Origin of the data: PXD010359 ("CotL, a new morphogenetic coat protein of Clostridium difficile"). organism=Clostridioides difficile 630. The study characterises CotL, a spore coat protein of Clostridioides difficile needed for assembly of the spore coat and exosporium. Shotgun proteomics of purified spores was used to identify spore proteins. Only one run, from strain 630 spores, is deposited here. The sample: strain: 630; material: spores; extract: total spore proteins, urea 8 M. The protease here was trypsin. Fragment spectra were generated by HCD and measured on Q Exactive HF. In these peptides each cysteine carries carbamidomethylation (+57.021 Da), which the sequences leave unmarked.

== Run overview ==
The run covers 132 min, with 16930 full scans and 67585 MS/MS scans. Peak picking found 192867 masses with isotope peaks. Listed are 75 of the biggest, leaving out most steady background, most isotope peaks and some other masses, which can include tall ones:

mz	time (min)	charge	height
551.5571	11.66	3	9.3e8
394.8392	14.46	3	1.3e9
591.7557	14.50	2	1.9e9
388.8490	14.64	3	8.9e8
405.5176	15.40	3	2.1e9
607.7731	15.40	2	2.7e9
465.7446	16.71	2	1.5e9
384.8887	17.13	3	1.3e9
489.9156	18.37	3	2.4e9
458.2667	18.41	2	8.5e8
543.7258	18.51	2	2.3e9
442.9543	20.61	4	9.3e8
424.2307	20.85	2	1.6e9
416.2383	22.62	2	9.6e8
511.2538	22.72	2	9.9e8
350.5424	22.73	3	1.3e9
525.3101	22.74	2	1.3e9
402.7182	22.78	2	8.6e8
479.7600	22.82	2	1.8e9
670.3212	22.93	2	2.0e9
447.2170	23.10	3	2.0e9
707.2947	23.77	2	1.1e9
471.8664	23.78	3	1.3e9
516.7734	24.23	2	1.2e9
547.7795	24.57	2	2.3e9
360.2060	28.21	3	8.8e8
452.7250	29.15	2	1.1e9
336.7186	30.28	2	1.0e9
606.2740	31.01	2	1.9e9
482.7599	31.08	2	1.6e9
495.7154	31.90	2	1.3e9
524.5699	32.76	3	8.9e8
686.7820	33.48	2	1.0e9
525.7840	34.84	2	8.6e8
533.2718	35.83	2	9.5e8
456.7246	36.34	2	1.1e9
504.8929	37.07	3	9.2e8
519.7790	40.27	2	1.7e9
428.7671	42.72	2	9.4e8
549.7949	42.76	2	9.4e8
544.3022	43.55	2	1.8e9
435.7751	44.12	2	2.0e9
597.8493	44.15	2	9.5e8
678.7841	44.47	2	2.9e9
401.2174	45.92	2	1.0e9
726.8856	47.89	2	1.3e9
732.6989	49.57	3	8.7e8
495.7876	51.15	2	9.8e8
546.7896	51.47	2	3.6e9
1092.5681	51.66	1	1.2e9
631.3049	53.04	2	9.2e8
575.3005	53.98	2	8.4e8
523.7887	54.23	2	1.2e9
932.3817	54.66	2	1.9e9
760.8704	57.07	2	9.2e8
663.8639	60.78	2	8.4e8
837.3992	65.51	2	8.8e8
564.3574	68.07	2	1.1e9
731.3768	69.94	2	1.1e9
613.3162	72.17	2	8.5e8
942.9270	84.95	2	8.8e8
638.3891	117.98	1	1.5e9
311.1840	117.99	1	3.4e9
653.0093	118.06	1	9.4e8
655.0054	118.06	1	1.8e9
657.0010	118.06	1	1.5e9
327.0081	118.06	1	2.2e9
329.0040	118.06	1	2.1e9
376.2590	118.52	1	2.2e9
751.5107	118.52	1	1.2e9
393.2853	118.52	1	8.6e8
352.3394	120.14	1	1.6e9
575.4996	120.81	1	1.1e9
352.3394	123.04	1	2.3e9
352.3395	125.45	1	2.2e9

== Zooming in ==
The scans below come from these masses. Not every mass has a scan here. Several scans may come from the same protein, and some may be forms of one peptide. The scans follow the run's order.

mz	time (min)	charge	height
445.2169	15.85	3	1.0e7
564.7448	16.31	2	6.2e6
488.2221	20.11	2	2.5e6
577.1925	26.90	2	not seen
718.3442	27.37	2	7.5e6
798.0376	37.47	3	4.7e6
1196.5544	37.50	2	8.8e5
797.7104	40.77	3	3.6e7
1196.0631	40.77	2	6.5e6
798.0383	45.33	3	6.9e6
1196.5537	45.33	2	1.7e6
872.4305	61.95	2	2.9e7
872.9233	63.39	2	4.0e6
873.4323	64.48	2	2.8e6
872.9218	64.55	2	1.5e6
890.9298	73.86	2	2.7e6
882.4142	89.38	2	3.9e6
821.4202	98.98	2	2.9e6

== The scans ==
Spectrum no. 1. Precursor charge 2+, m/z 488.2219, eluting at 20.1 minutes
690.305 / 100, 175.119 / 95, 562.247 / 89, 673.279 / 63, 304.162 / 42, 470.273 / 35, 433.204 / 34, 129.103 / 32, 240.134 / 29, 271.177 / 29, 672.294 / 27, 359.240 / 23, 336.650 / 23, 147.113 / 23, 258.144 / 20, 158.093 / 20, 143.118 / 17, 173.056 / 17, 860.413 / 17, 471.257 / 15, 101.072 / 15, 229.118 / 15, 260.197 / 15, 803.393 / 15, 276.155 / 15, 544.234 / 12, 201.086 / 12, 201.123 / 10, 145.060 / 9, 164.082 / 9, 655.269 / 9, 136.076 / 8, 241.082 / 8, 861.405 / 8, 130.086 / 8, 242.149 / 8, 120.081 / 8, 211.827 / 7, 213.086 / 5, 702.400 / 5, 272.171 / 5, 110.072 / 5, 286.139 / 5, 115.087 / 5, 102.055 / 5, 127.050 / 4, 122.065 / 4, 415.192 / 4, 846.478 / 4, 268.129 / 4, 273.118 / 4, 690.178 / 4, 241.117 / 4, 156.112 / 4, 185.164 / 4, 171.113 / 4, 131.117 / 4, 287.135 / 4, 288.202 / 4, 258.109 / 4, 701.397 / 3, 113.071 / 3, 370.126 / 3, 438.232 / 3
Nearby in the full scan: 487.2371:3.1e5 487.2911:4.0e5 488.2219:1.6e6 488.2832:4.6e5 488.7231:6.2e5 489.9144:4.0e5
Assignments: 175.119: y1 +R | 304.162: y2 +E | 433.204: y3 +E | 562.247: y4 +E | 690.305: y5 +Q | 803.393: y6 +L | 860.413: y7 +G | 173.056: b2 +N[Deamidated]G | 286.139: b3 +L | 672.294: b6 +QEE | 158.093: y1-NH3 | 287.135: y2-NH3 | 415.192: y3-H2O | 544.234: y4-H2O | 273.118: y4-NH3^2+ | 673.279: y5-NH3 | 336.650: y5-H2O^2+ | 268.129: b3-H2O | 145.060: a2 | 258.144: a3 | 143.118: int GL-CO | 171.113: int GL | 242.149: int LQ | 258.109: int QE | 101.072: immonium Q | 102.055: immonium E
Match: N[Deamidated]GLQEEER
How sure: very high, 98%
Also possible: none close

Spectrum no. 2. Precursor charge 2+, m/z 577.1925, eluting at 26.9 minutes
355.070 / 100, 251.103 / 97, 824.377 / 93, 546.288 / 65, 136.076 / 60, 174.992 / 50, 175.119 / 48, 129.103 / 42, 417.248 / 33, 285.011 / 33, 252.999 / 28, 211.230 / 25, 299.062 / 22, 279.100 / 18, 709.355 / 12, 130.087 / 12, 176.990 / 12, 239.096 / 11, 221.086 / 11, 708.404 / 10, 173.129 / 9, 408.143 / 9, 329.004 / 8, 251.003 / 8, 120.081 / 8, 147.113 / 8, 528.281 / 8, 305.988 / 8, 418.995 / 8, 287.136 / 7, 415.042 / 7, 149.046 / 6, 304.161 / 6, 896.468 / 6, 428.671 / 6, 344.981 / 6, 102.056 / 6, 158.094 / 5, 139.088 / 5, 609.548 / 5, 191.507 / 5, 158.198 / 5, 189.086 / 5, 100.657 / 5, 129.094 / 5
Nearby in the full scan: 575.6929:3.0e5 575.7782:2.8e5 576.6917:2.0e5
Assignments: none made
Match: unassigned

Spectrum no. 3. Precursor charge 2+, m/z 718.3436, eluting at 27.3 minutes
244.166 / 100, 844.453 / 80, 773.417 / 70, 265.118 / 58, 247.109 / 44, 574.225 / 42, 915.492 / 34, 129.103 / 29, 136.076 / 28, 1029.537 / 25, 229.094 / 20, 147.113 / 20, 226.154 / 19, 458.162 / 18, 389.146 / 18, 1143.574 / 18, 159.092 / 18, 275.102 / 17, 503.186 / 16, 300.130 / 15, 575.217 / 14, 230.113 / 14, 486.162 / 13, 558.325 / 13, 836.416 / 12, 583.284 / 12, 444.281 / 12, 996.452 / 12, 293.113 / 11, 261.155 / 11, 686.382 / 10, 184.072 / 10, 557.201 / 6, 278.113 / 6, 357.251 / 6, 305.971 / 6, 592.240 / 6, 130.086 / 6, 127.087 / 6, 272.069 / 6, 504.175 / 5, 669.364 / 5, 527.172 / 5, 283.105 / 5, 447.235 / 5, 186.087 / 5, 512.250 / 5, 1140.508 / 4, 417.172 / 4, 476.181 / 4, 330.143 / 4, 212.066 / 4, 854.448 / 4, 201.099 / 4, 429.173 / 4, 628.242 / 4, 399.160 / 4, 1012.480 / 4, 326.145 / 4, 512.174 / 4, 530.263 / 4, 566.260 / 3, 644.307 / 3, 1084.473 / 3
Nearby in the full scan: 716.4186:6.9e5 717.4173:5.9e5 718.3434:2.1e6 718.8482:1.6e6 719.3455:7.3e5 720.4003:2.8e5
Assignments: 147.113: y1 +K | 244.166: y2 +P | 357.251: y3 +L | 444.281: y4 +S | 558.325: y5 +N | 686.382: y6 +Q | 773.417: y7 +S | 844.453: y8 +A | 915.492: y9 +A | 1029.537: y10 +N | 1143.574: y11 +N | 293.113: b2 +EY | 592.240: b5 +NNA | 129.103: y1-H2O | 130.086: y1-NH3 | 226.154: y2-H2O | 669.364: y6-NH3 | 275.102: b2-H2O | 389.146: b3-H2O | 503.186: b4-H2O | 504.175: b4-NH3 | 574.225: b5-H2O | 575.217: b5-NH3 | 265.118: a2 | 186.087: int NA | 201.099: int NN-CO | 229.094: int NN | 230.113: int AAS | 278.113: int YN | 300.130: int NNA | 330.143: int SQN | 417.172: int SQNS | 136.076: immonium Y
Match: EYNNAASQNSLPK
How sure: very high, 99%
Also possible: none close

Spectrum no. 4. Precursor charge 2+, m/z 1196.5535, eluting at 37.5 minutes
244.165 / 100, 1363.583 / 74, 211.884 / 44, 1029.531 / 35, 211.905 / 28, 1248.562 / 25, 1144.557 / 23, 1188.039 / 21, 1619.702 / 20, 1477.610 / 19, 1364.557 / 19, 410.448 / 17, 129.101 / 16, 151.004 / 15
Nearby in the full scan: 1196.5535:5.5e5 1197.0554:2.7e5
Assignments: 244.165: y2 +PK | 1029.531: y10 | 1144.557: y11 +N[Deamidated] | 1248.562: b10 | 1363.583: b11 +N[Deamidated] | 1477.610: b12 +N | 1619.702: b14 +AA | 129.101: y1-H2O | 1188.039: precursor-NH3^2+
Match: NGLQEEEREYN[Deamidated]NAASQNSLPK
How sure: high, 85%
Also possible: none close

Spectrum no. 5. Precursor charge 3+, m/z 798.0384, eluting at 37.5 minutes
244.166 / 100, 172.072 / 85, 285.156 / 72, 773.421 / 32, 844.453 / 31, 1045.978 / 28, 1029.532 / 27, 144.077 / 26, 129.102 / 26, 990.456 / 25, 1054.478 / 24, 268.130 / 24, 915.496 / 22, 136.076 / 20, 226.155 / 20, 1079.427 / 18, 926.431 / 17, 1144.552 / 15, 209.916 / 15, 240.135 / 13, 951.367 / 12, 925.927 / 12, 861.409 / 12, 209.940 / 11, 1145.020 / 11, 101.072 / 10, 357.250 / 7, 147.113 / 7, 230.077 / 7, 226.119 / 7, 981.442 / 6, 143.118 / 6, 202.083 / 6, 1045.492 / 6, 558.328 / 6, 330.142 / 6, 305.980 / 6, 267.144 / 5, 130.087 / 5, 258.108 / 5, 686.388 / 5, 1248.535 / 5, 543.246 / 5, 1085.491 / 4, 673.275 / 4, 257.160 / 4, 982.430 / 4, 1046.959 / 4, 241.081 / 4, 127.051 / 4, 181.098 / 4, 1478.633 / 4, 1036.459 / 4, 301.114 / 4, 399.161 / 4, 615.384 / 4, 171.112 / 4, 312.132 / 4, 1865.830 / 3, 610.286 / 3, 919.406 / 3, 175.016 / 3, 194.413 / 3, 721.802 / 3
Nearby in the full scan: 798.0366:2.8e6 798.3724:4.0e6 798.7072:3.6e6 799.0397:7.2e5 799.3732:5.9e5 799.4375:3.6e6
The same neutral mass as scan 4, at another charge and at about the same time. Recurring here: scan 4's b10, y2, y10 and y11.
Assignments: 147.113: y1 +K | 244.166: y2 +P | 357.250: y3 +L | 558.328: y5 +NS | 686.388: y6 +Q | 773.421: y7 +S | 844.453: y8 +A | 915.496: y9 +A | 1029.532: y10 +N | 1144.552: y11 +N[Deamidated] | 861.409: y15^2+ | 925.927: y16^2+ +E | 990.456: y17^2+ +E | 1054.478: y18^2+ +Q | 172.072: b2 +NG | 285.156: b3 +L | 1085.491: b9 | 543.246: b9^2+ | 1248.535: b10 +Y | 129.102: y1-H2O | 130.087: y1-NH3 | 226.155: y2-H2O | 981.442: y17-H2O^2+ | 1045.492: y18-H2O^2+ | 1045.978: y18-NH3^2+ | 267.144: b3-H2O | 268.130: b3-NH3 | 673.275: b11-H2O^2+ | 144.077: a2 | 257.160: a3 | 143.118: int GL-CO | 171.112: int GL | 202.083: int NS | 230.077: int N[Deamidated]N | 258.108: int QE | 301.114: int N[Deamidated]NA | 312.132: int SQN-H2O | 330.142: int SQN | 101.072: immonium Q | 136.076: immonium Y | 926.431: y16^2+ iso1
Match: NGLQEEEREYN[Deamidated]NAASQNSLPK
How sure: high, 90%
Also possible: NGLQEEEREYNN[Deamidated]AASQNSLPK, very low, 5%

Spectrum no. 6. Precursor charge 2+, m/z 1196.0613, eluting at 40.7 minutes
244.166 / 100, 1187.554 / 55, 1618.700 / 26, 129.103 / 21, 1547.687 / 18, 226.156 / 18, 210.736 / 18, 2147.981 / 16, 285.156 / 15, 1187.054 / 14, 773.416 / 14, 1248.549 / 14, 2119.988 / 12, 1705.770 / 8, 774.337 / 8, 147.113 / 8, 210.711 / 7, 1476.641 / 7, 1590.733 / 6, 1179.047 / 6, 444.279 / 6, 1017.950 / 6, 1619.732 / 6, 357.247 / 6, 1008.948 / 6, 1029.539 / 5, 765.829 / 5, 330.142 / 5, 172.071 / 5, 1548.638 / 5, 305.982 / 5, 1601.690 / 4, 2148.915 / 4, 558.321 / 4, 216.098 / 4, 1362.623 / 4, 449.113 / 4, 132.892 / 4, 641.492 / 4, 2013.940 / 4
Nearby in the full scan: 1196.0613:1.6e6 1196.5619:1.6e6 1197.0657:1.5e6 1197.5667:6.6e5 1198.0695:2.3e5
Against scan 4, the neutral mass is about 0.98 Da lighter. Shared peaks include scan 4's b10, y2 and y10. Shifted by that mass: that scan's b12 to 1476.641, b14 to 1618.700.
Assignments: 147.113: y1 +K | 244.166: y2 +P | 357.247: y3 +L | 444.279: y4 +S | 558.321: y5 +N | 773.416: y7 +SQ | 1029.539: y10 +NAA | 172.071: b2 +NG | 285.156: b3 +L | 1248.549: b10 | 1476.641: b12 +NN | 1547.687: b13 +A | 774.337: b13^2+ | 1618.700: b14 +A | 1705.770: b15 +S | 1017.950: b18^2+ +QNS | 2147.981: b19 +L | 129.103: y1-H2O | 226.156: y2-H2O | 765.829: b13-NH3^2+ | 1601.690: b14-NH3 | 1008.948: b18-H2O^2+ | 1187.054: precursor-H2O^2+ | 1187.554: precursor-NH3^2+ | 216.098: int SQ | 330.142: int SQN
Match: NGLQEEEREYNNAASQNSLPK
How sure: very high, 99%
Also possible: none close

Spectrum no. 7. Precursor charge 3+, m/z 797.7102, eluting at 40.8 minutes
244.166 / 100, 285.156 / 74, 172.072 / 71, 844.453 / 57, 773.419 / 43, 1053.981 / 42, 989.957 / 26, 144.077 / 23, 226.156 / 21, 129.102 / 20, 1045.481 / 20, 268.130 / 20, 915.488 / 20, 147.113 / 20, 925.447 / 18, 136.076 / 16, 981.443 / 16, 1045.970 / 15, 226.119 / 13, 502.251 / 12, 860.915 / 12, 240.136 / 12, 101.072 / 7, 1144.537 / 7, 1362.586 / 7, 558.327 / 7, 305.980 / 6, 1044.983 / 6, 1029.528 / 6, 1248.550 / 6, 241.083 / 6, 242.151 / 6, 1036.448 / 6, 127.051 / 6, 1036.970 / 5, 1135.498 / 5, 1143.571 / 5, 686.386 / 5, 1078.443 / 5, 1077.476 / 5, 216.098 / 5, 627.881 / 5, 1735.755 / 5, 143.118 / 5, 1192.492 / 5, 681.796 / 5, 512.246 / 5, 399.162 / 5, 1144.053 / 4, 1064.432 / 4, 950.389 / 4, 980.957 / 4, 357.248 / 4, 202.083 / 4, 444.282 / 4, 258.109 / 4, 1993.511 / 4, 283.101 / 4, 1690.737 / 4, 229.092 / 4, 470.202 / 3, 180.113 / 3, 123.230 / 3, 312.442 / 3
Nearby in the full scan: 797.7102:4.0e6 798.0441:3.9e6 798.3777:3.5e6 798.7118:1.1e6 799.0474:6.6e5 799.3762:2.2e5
Same neutral mass as scan 6, at another charge and at about the same time. The peaks in common include that scan's b10, y1, y2, y3, y4, y5, y7 and y10.
Assignments: 147.113: y1 +K | 244.166: y2 +P | 357.248: y3 +L | 444.282: y4 +S | 558.327: y5 +N | 686.386: y6 +Q | 773.419: y7 +S | 844.453: y8 +A | 915.488: y9 +A | 1029.528: y10 +N | 1143.571: y11 +N | 860.915: y15^2+ | 925.447: y16^2+ +E | 989.957: y17^2+ +E | 1053.981: y18^2+ +Q | 172.072: b2 +NG | 285.156: b3 +L | 1248.550: b10 | 1362.586: b11 +N | 681.796: b11^2+ | 129.102: y1-H2O | 226.156: y2-H2O | 980.957: y17-H2O^2+ | 981.443: y17-NH3^2+ | 1044.983: y18-H2O^2+ | 1045.481: y18-NH3^2+ | 268.130: b3-NH3 | 144.077: a2 | 202.083: int NS | 216.098: int SQ | 229.092: int NN | 242.151: int LQ | 258.109: int QE | 101.072: immonium Q | 136.076: immonium Y
Match: NGLQEEEREYNNAASQNSLPK
How sure: very high, 99%
Also possible: none close

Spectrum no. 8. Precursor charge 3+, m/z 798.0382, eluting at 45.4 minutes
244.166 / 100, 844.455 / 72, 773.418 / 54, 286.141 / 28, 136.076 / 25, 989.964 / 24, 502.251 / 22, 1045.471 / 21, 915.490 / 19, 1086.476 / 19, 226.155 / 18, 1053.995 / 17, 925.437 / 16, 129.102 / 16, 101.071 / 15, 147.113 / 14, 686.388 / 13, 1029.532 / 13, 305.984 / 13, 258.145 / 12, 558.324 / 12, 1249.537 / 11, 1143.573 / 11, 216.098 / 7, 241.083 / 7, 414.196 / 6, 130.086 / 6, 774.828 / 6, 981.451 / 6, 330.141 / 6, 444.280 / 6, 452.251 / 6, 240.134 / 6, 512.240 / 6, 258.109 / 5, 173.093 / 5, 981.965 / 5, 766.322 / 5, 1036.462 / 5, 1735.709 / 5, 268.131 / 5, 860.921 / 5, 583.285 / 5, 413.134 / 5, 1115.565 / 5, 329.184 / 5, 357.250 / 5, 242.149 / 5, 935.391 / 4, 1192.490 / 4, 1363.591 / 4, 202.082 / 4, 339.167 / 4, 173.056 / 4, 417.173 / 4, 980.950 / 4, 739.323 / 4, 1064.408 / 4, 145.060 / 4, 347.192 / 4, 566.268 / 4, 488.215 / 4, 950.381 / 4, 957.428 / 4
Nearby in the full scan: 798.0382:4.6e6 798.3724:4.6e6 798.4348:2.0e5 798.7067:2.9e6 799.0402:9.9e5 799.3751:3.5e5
Same neutral mass as scan 4, in a different charge state, but 8 min later. A modification may sit on another residue here, which would move the fragments between the two sites. The peaks in common include that scan's b11, y2 and y10.
Assignments: 147.113: y1 +K | 244.166: y2 +P | 357.250: y3 +L | 444.280: y4 +S | 558.324: y5 +N | 686.388: y6 +Q | 773.418: y7 +S | 844.455: y8 +A | 915.490: y9 +A | 1029.532: y10 +N | 1143.573: y11 +N | 860.921: y15^2+ | 925.437: y16^2+ +E | 989.964: y17^2+ +E | 1053.995: y18^2+ +Q | 173.056: b2 +N[Deamidated]G | 286.141: b3 +L | 414.196: b4 +Q | 957.428: b8 | 1086.476: b9 +E | 1249.537: b10 +Y | 1363.591: b11 +N | 739.323: b12^2+ +N | 774.828: b13^2+ +A | 129.102: y1-H2O | 130.086: y1-NH3 | 226.155: y2-H2O | 980.950: y17-H2O^2+ | 981.451: y17-NH3^2+ | 1045.471: y18-NH3^2+ | 268.131: b3-H2O | 766.322: b13-NH3^2+ | 145.060: a2 | 258.145: a3 | 202.082: int NS | 216.098: int SQ | 242.149: int LQ | 258.109: int QE | 330.141: int SQN | 417.173: int SQNS | 101.071: immonium Q | 136.076: immonium Y
Match: N[Deamidated]GLQEEEREYNNAASQNSLPK
How sure: very high, 98%
Also possible: none close

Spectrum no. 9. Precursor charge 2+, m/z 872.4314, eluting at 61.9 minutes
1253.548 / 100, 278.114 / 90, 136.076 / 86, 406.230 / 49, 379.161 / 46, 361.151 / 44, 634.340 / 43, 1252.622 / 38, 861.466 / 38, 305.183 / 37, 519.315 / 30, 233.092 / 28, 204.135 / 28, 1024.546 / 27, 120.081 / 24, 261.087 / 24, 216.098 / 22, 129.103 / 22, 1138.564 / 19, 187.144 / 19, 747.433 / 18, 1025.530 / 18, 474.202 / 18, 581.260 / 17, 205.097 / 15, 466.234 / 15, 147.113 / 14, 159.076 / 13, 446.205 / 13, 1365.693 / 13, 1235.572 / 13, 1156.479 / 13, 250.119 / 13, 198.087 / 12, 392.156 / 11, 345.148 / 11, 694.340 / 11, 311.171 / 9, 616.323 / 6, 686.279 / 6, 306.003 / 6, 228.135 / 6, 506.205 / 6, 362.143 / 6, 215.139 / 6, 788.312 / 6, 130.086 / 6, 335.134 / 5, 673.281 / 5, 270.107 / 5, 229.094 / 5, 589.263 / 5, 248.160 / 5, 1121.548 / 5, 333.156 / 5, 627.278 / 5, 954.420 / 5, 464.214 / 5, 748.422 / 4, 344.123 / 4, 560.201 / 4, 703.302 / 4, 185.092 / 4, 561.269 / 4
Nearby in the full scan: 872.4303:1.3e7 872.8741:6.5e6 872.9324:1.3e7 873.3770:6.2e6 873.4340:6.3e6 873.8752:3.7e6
Assignments: 147.113: y1 +K | 204.135: y2 +G | 305.183: y3 +T | 406.230: y4 +T | 519.315: y5 +L | 634.340: y6 +D | 747.433: y7 +I | 861.466: y8 +N | 1024.546: y9 +Y | 1138.564: y10 +N | 1252.622: y11 +N | 1365.693: y12 +L | 278.114: b2 +YN | 379.161: b3 +T | 129.103: y1-H2O | 130.086: y1-NH3 | 616.323: y6-H2O | 1121.548: y10-NH3 | 561.269: y10-NH3^2+ | 1235.572: y11-NH3 | 261.087: b2-NH3 | 361.151: b3-H2O | 589.263: b5-NH3 | 703.302: b6-NH3 | 250.119: a2 | 159.076: int TG | 187.144: int TL-CO | 198.087: int NT-H2O | 215.139: int TL | 216.098: int NT | 228.135: int LN | 229.094: int NN | 392.156: int NNY | 136.076: immonium Y
Match: YNTLNNYNIDLTTGK
How sure: very high, 99%
Also possible: none close
Apparently also in the isolation window: FGTGEPSDEMIDSMTK/2 at m/z 872.87, with 205.097: b2 | 248.160: y2 | 466.234: y4 | 581.260: y5 | 694.340: y6 | 1156.479: y10

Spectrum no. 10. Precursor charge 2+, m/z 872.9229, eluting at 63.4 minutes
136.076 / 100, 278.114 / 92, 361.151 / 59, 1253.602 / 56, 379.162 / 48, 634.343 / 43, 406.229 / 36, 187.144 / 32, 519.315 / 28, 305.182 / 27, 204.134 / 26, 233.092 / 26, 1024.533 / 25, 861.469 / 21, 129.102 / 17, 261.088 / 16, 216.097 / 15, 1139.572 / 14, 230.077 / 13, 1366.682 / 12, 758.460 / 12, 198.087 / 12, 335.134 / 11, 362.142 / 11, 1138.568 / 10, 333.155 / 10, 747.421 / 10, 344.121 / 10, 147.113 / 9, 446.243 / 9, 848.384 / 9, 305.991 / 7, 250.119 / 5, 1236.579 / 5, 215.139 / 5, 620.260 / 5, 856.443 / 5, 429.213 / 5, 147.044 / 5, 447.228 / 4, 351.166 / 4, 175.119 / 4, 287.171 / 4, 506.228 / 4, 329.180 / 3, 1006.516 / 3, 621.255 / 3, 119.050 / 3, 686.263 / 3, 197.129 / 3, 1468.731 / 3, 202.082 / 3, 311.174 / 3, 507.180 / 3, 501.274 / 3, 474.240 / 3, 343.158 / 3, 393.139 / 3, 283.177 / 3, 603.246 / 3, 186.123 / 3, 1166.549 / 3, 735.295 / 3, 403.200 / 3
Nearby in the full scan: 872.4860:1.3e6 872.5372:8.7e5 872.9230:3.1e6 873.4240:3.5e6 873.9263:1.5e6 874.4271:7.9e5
Against scan 9, the neutral mass is about 0.98 Da heavier. Recurring here: scan 9's y2, y3, y4, y5, y6, y7, y8 and y9. Moved by the same mass: that scan's y11 to 1253.602, y12 to 1366.682.
Assignments: 147.113: y1 +K | 204.134: y2 +G | 305.182: y3 +T | 406.229: y4 +T | 519.315: y5 +L | 634.343: y6 +D | 747.421: y7 +I | 861.469: y8 +N | 1024.533: y9 +Y | 1253.602: y11 +NN[Deamidated] | 1366.682: y12 +L | 278.114: b2 +YN | 379.162: b3 +T | 129.102: y1-H2O | 186.123: y2-H2O | 287.171: y3-H2O | 1006.516: y9-H2O | 1236.579: y11-NH3 | 261.088: b2-NH3 | 361.151: b3-H2O | 474.240: b4-H2O | 250.119: a2 | 351.166: a3 | 187.144: int TL-CO | 197.129: int TL-H2O | 198.087: int NT-H2O | 202.082: int NN[Deamidated]-CO | 215.139: int TL | 216.097: int NT | 230.077: int NN[Deamidated] | 311.174: int NTL-H2O | 329.180: int NTL | 393.139: int NN[Deamidated]Y | 506.228: int LNN[Deamidated]Y | 136.076: immonium Y
Match: YNTLNN[Deamidated]YNIDLTTGK
How sure: moderate, 65%
Also possible: YNTLN[Deamidated]NYNIDLTTGK, very low, 35%

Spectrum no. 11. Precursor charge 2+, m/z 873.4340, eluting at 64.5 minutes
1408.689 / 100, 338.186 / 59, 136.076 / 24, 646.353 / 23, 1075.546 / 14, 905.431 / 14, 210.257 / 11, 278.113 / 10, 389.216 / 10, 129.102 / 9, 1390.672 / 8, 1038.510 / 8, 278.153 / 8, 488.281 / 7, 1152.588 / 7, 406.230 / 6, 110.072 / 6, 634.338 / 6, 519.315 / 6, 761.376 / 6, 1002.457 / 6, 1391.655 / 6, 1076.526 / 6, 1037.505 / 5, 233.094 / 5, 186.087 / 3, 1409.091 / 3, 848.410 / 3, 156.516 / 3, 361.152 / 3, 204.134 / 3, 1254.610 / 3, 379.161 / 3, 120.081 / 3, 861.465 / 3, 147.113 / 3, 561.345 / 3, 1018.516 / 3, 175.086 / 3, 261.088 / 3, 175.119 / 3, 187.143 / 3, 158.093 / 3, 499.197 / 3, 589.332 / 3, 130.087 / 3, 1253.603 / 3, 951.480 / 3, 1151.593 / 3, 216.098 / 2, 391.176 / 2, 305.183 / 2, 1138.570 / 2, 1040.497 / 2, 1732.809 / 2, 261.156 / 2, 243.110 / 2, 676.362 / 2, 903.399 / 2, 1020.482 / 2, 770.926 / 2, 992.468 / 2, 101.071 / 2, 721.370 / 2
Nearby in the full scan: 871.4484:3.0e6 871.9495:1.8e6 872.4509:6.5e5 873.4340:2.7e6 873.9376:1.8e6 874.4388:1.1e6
Assignments: 147.113: y1 +K | 204.134: y2 +G | 305.183: y3 +T | 406.230: y4 +T | 519.315: y5 +L | 634.338: y6 +D | 861.465: y8 +NI | 1138.570: y10 +NY | 278.113: b2 +YN | 379.161: b3 +T | 129.102: y1-H2O | 130.087: y1-NH3 | 261.088: b2-NH3 | 361.152: b3-H2O | 136.076: immonium Y
Match: YNTLNNYNIDLTTGK with an M+2 precursor
How sure: high, 90%
Also possible: YNTLN[Deamidated]NYNIDLTTGK with an M+1 precursor, very low, 10%

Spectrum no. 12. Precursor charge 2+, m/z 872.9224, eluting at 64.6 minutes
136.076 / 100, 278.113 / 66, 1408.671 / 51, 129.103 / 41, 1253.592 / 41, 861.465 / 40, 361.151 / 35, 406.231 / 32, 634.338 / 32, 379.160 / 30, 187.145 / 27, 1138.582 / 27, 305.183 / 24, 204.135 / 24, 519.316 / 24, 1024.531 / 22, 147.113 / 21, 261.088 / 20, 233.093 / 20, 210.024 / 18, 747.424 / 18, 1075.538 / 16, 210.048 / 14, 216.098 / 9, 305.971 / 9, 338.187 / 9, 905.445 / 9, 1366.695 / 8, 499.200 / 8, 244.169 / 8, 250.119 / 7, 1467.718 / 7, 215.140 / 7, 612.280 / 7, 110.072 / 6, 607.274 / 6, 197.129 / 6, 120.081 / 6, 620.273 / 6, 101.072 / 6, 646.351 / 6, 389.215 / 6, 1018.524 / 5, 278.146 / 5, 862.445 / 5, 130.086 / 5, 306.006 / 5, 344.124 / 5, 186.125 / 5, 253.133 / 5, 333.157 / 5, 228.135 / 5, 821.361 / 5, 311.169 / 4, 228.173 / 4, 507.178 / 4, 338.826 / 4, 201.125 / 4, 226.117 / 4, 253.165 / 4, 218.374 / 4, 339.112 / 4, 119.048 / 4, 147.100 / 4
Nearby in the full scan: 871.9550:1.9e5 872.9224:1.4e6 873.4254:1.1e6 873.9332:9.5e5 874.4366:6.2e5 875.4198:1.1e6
Compared with scan 9, this peptide measures about 0.98 Da heavier. Recurring here: scan 9's y3, y4, y5, y6, y7, y8, y9 and y10. Shifted by that mass: that scan's y11 to 1253.592, y12 to 1366.695.
Assignments: 147.113: y1 +K | 204.135: y2 +G | 305.183: y3 +T | 406.231: y4 +T | 519.316: y5 +L | 634.338: y6 +D | 747.424: y7 +I | 861.465: y8 +N | 1024.531: y9 +Y | 1138.582: y10 +N | 1253.592: y11 +N[Deamidated] | 1366.695: y12 +L | 1467.718: y13 +T | 278.113: b2 +YN | 379.160: b3 +T | 607.274: b5 +LN[Deamidated] | 129.103: y1-H2O | 130.086: y1-NH3 | 186.125: y2-H2O | 261.088: b2-NH3 | 361.151: b3-H2O | 250.119: a2 | 187.145: int TL-CO | 197.129: int TL-H2O | 215.140: int TL | 216.098: int NT | 228.135: int NI | 136.076: immonium Y
Match: YNTLN[Deamidated]NYNIDLTTGK
How sure: very high, 99%
Also possible: none close

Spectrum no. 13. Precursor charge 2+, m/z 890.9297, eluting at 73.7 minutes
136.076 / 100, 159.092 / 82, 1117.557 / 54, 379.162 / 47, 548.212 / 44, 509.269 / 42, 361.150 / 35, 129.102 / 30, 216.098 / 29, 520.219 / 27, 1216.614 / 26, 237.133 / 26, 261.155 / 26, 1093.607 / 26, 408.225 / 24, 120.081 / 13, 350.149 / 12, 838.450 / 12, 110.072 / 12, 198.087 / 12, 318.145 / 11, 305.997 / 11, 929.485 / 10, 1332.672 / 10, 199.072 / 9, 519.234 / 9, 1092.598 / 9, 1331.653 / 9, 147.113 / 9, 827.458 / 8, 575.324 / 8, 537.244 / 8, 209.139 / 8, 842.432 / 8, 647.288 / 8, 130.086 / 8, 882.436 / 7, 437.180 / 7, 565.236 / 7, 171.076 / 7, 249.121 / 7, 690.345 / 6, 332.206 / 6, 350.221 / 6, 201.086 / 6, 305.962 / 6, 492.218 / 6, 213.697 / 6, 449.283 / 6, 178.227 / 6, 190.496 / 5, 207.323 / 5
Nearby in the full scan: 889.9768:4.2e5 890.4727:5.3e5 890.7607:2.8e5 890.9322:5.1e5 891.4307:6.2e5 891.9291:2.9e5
Assignments: 147.113: y1 +K | 261.155: y2 +N | 408.225: y3 +F | 509.269: y4 +T | 842.432: y7 +YAV | 929.485: y8 +S | 1117.557: y10 +ST | 1216.614: y11 +V | 216.098: b2 +QS | 379.162: b3 +Y | 565.236: b4 +W | 129.102: y1-H2O | 130.086: y1-NH3 | 198.087: b2-H2O | 199.072: b2-NH3 | 361.150: b3-H2O | 548.212: b4-NH3 | 647.288: b5-NH3 | 537.244: a4 | 249.121: int TF | 350.149: int YW | 437.180: int SYW | 120.081: immonium F | 136.076: immonium Y | 159.092: immonium W
Match: QSYWVSTSYAVTFNK
How sure: very high, 99%
Also possible: none close

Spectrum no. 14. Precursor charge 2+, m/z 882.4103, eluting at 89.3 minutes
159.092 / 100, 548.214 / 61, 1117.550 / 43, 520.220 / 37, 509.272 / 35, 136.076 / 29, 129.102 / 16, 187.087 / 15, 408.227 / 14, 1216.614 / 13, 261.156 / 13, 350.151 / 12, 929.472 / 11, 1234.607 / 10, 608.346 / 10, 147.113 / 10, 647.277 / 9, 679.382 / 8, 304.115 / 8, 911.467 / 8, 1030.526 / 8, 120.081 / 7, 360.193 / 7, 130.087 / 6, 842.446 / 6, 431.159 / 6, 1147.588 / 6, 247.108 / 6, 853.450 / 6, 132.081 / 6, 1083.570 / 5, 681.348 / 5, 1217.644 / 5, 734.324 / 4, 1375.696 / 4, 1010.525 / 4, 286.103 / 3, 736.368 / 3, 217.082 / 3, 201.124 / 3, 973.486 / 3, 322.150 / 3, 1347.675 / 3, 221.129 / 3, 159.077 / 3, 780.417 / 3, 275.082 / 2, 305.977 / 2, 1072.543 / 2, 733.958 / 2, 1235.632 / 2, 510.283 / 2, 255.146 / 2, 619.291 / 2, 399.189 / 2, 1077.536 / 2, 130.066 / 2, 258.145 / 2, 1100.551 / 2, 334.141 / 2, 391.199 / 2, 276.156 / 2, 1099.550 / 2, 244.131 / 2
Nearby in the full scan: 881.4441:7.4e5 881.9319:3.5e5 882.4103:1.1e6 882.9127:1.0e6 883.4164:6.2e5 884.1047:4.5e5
Compared with scan 13, this peptide measures about 17.04 Da lighter. Shared peaks include scan 13's y1, y2, y3, y4, y7, y8, y10 and y11.
Assignments: 147.113: y1 +K | 261.156: y2 +N | 408.227: y3 +F | 509.272: y4 +T | 608.346: y5 +V | 679.382: y6 +A | 842.446: y7 +Y | 929.472: y8 +S | 1030.526: y9 +T | 1117.550: y10 +S | 1216.614: y11 +V | 548.214: b4 | 647.277: b5 +V | 734.324: b6 +S | 129.102: y1-H2O | 130.087: y1-NH3 | 244.131: y2-NH3 | 391.199: y3-NH3 | 911.467: y8-H2O | 1099.550: y10-H2O | 334.141: a3 | 520.220: a4 | 619.291: a5 | 201.124: int VT | 350.151: int YW | 120.081: immonium F | 136.076: immonium Y | 159.092: immonium W | 1100.551: y10-H2O iso1
Match: [Gln->pyro-Glu]-QSYWVSTSYAVTFNK
How sure: high, 90%
Also possible: none close
Apparently also in the isolation window: TDSLLSHVMVYELEK/2 at m/z 882.45, with 217.082: b2 | 276.156: y2 | 304.115: b3 | 681.348: y5 | 780.417: y6 | 1010.525: y8 | 1147.588: y9

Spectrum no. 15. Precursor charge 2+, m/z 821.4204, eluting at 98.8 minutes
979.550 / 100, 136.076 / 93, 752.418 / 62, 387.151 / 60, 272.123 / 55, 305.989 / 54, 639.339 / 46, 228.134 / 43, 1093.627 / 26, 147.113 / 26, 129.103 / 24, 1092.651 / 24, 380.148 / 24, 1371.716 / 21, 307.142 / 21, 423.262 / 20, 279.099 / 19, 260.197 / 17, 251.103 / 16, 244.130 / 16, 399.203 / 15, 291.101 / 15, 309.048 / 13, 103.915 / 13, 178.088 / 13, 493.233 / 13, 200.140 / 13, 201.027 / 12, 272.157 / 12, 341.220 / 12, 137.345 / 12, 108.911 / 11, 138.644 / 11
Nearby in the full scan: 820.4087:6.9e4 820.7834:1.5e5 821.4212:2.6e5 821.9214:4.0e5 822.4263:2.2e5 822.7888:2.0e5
Assignments: 147.113: y1 +K | 260.197: y2 +I | 423.262: y3 +Y | 639.339: y5 +TD | 752.418: y6 +I | 979.550: y8 +NI | 1092.651: y9 +I | 272.123: b3 +DGV | 387.151: b4 +D | 129.103: y1-H2O | 244.130: a3 | 200.140: int IN-CO | 228.134: int IN | 251.103: int DY-CO | 279.099: int DY | 341.220: int INI | 380.148: int TDY | 493.233: int ITDY | 136.076: immonium Y
Match: DGVDYINIITDYIK
How sure: very high, 99%
Also possible: none close

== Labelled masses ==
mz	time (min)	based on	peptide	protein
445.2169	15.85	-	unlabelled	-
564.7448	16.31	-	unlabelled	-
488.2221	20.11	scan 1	N[Deamidated]GLQEEER	DUF3298 domain-containing protein (Q181I4)
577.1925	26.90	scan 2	unlabelled	-
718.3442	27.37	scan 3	EYNNAASQNSLPK	DUF3298 domain-containing protein (Q181I4)
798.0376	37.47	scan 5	NGLQEEEREYN[Deamidated]NAASQNSLPK (site uncertain)	DUF3298 domain-containing protein (Q181I4)
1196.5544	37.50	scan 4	NGLQEEEREYN[Deamidated]NAASQNSLPK	DUF3298 domain-containing protein (Q181I4)
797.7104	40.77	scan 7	NGLQEEEREYNNAASQNSLPK	DUF3298 domain-containing protein (Q181I4)
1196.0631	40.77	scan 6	NGLQEEEREYNNAASQNSLPK	DUF3298 domain-containing protein (Q181I4)
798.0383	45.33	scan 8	N[Deamidated]GLQEEEREYNNAASQNSLPK	DUF3298 domain-containing protein (Q181I4)
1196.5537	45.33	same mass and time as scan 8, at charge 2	N[Deamidated]GLQEEEREYNNAASQNSLPK	DUF3298 domain-containing protein (Q181I4)
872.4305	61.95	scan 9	YNTLNNYNIDLTTGK	DUF3298 domain-containing protein (Q181I4)
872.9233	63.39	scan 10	YNTLNN[Deamidated]YNIDLTTGK (site uncertain)	DUF3298 domain-containing protein (Q181I4)
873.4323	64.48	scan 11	YNTLNNYNIDLTTGK with an M+2 precursor	DUF3298 domain-containing protein (Q181I4)
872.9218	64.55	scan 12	YNTLN[Deamidated]NYNIDLTTGK	DUF3298 domain-containing protein (Q181I4)
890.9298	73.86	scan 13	QSYWVSTSYAVTFNK	DUF3298 domain-containing protein (Q181I4)
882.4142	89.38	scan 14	[Gln->pyro-Glu]-QSYWVSTSYAVTFNK	DUF3298 domain-containing protein (Q181I4)
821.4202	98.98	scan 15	DGVDYINIITDYIK	DUF3298 domain-containing protein (Q181I4)

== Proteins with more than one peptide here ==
- Scans 1, 3, 4, 5, 6, 7, 8, 9, 10, 11, 12, 13, 14 and 15: 6 peptides of DUF3298 domain-containing protein (CD630_35800, Q181I4). These scans cover residues 69-104, 125-139 and 149-162 of its 247 residues.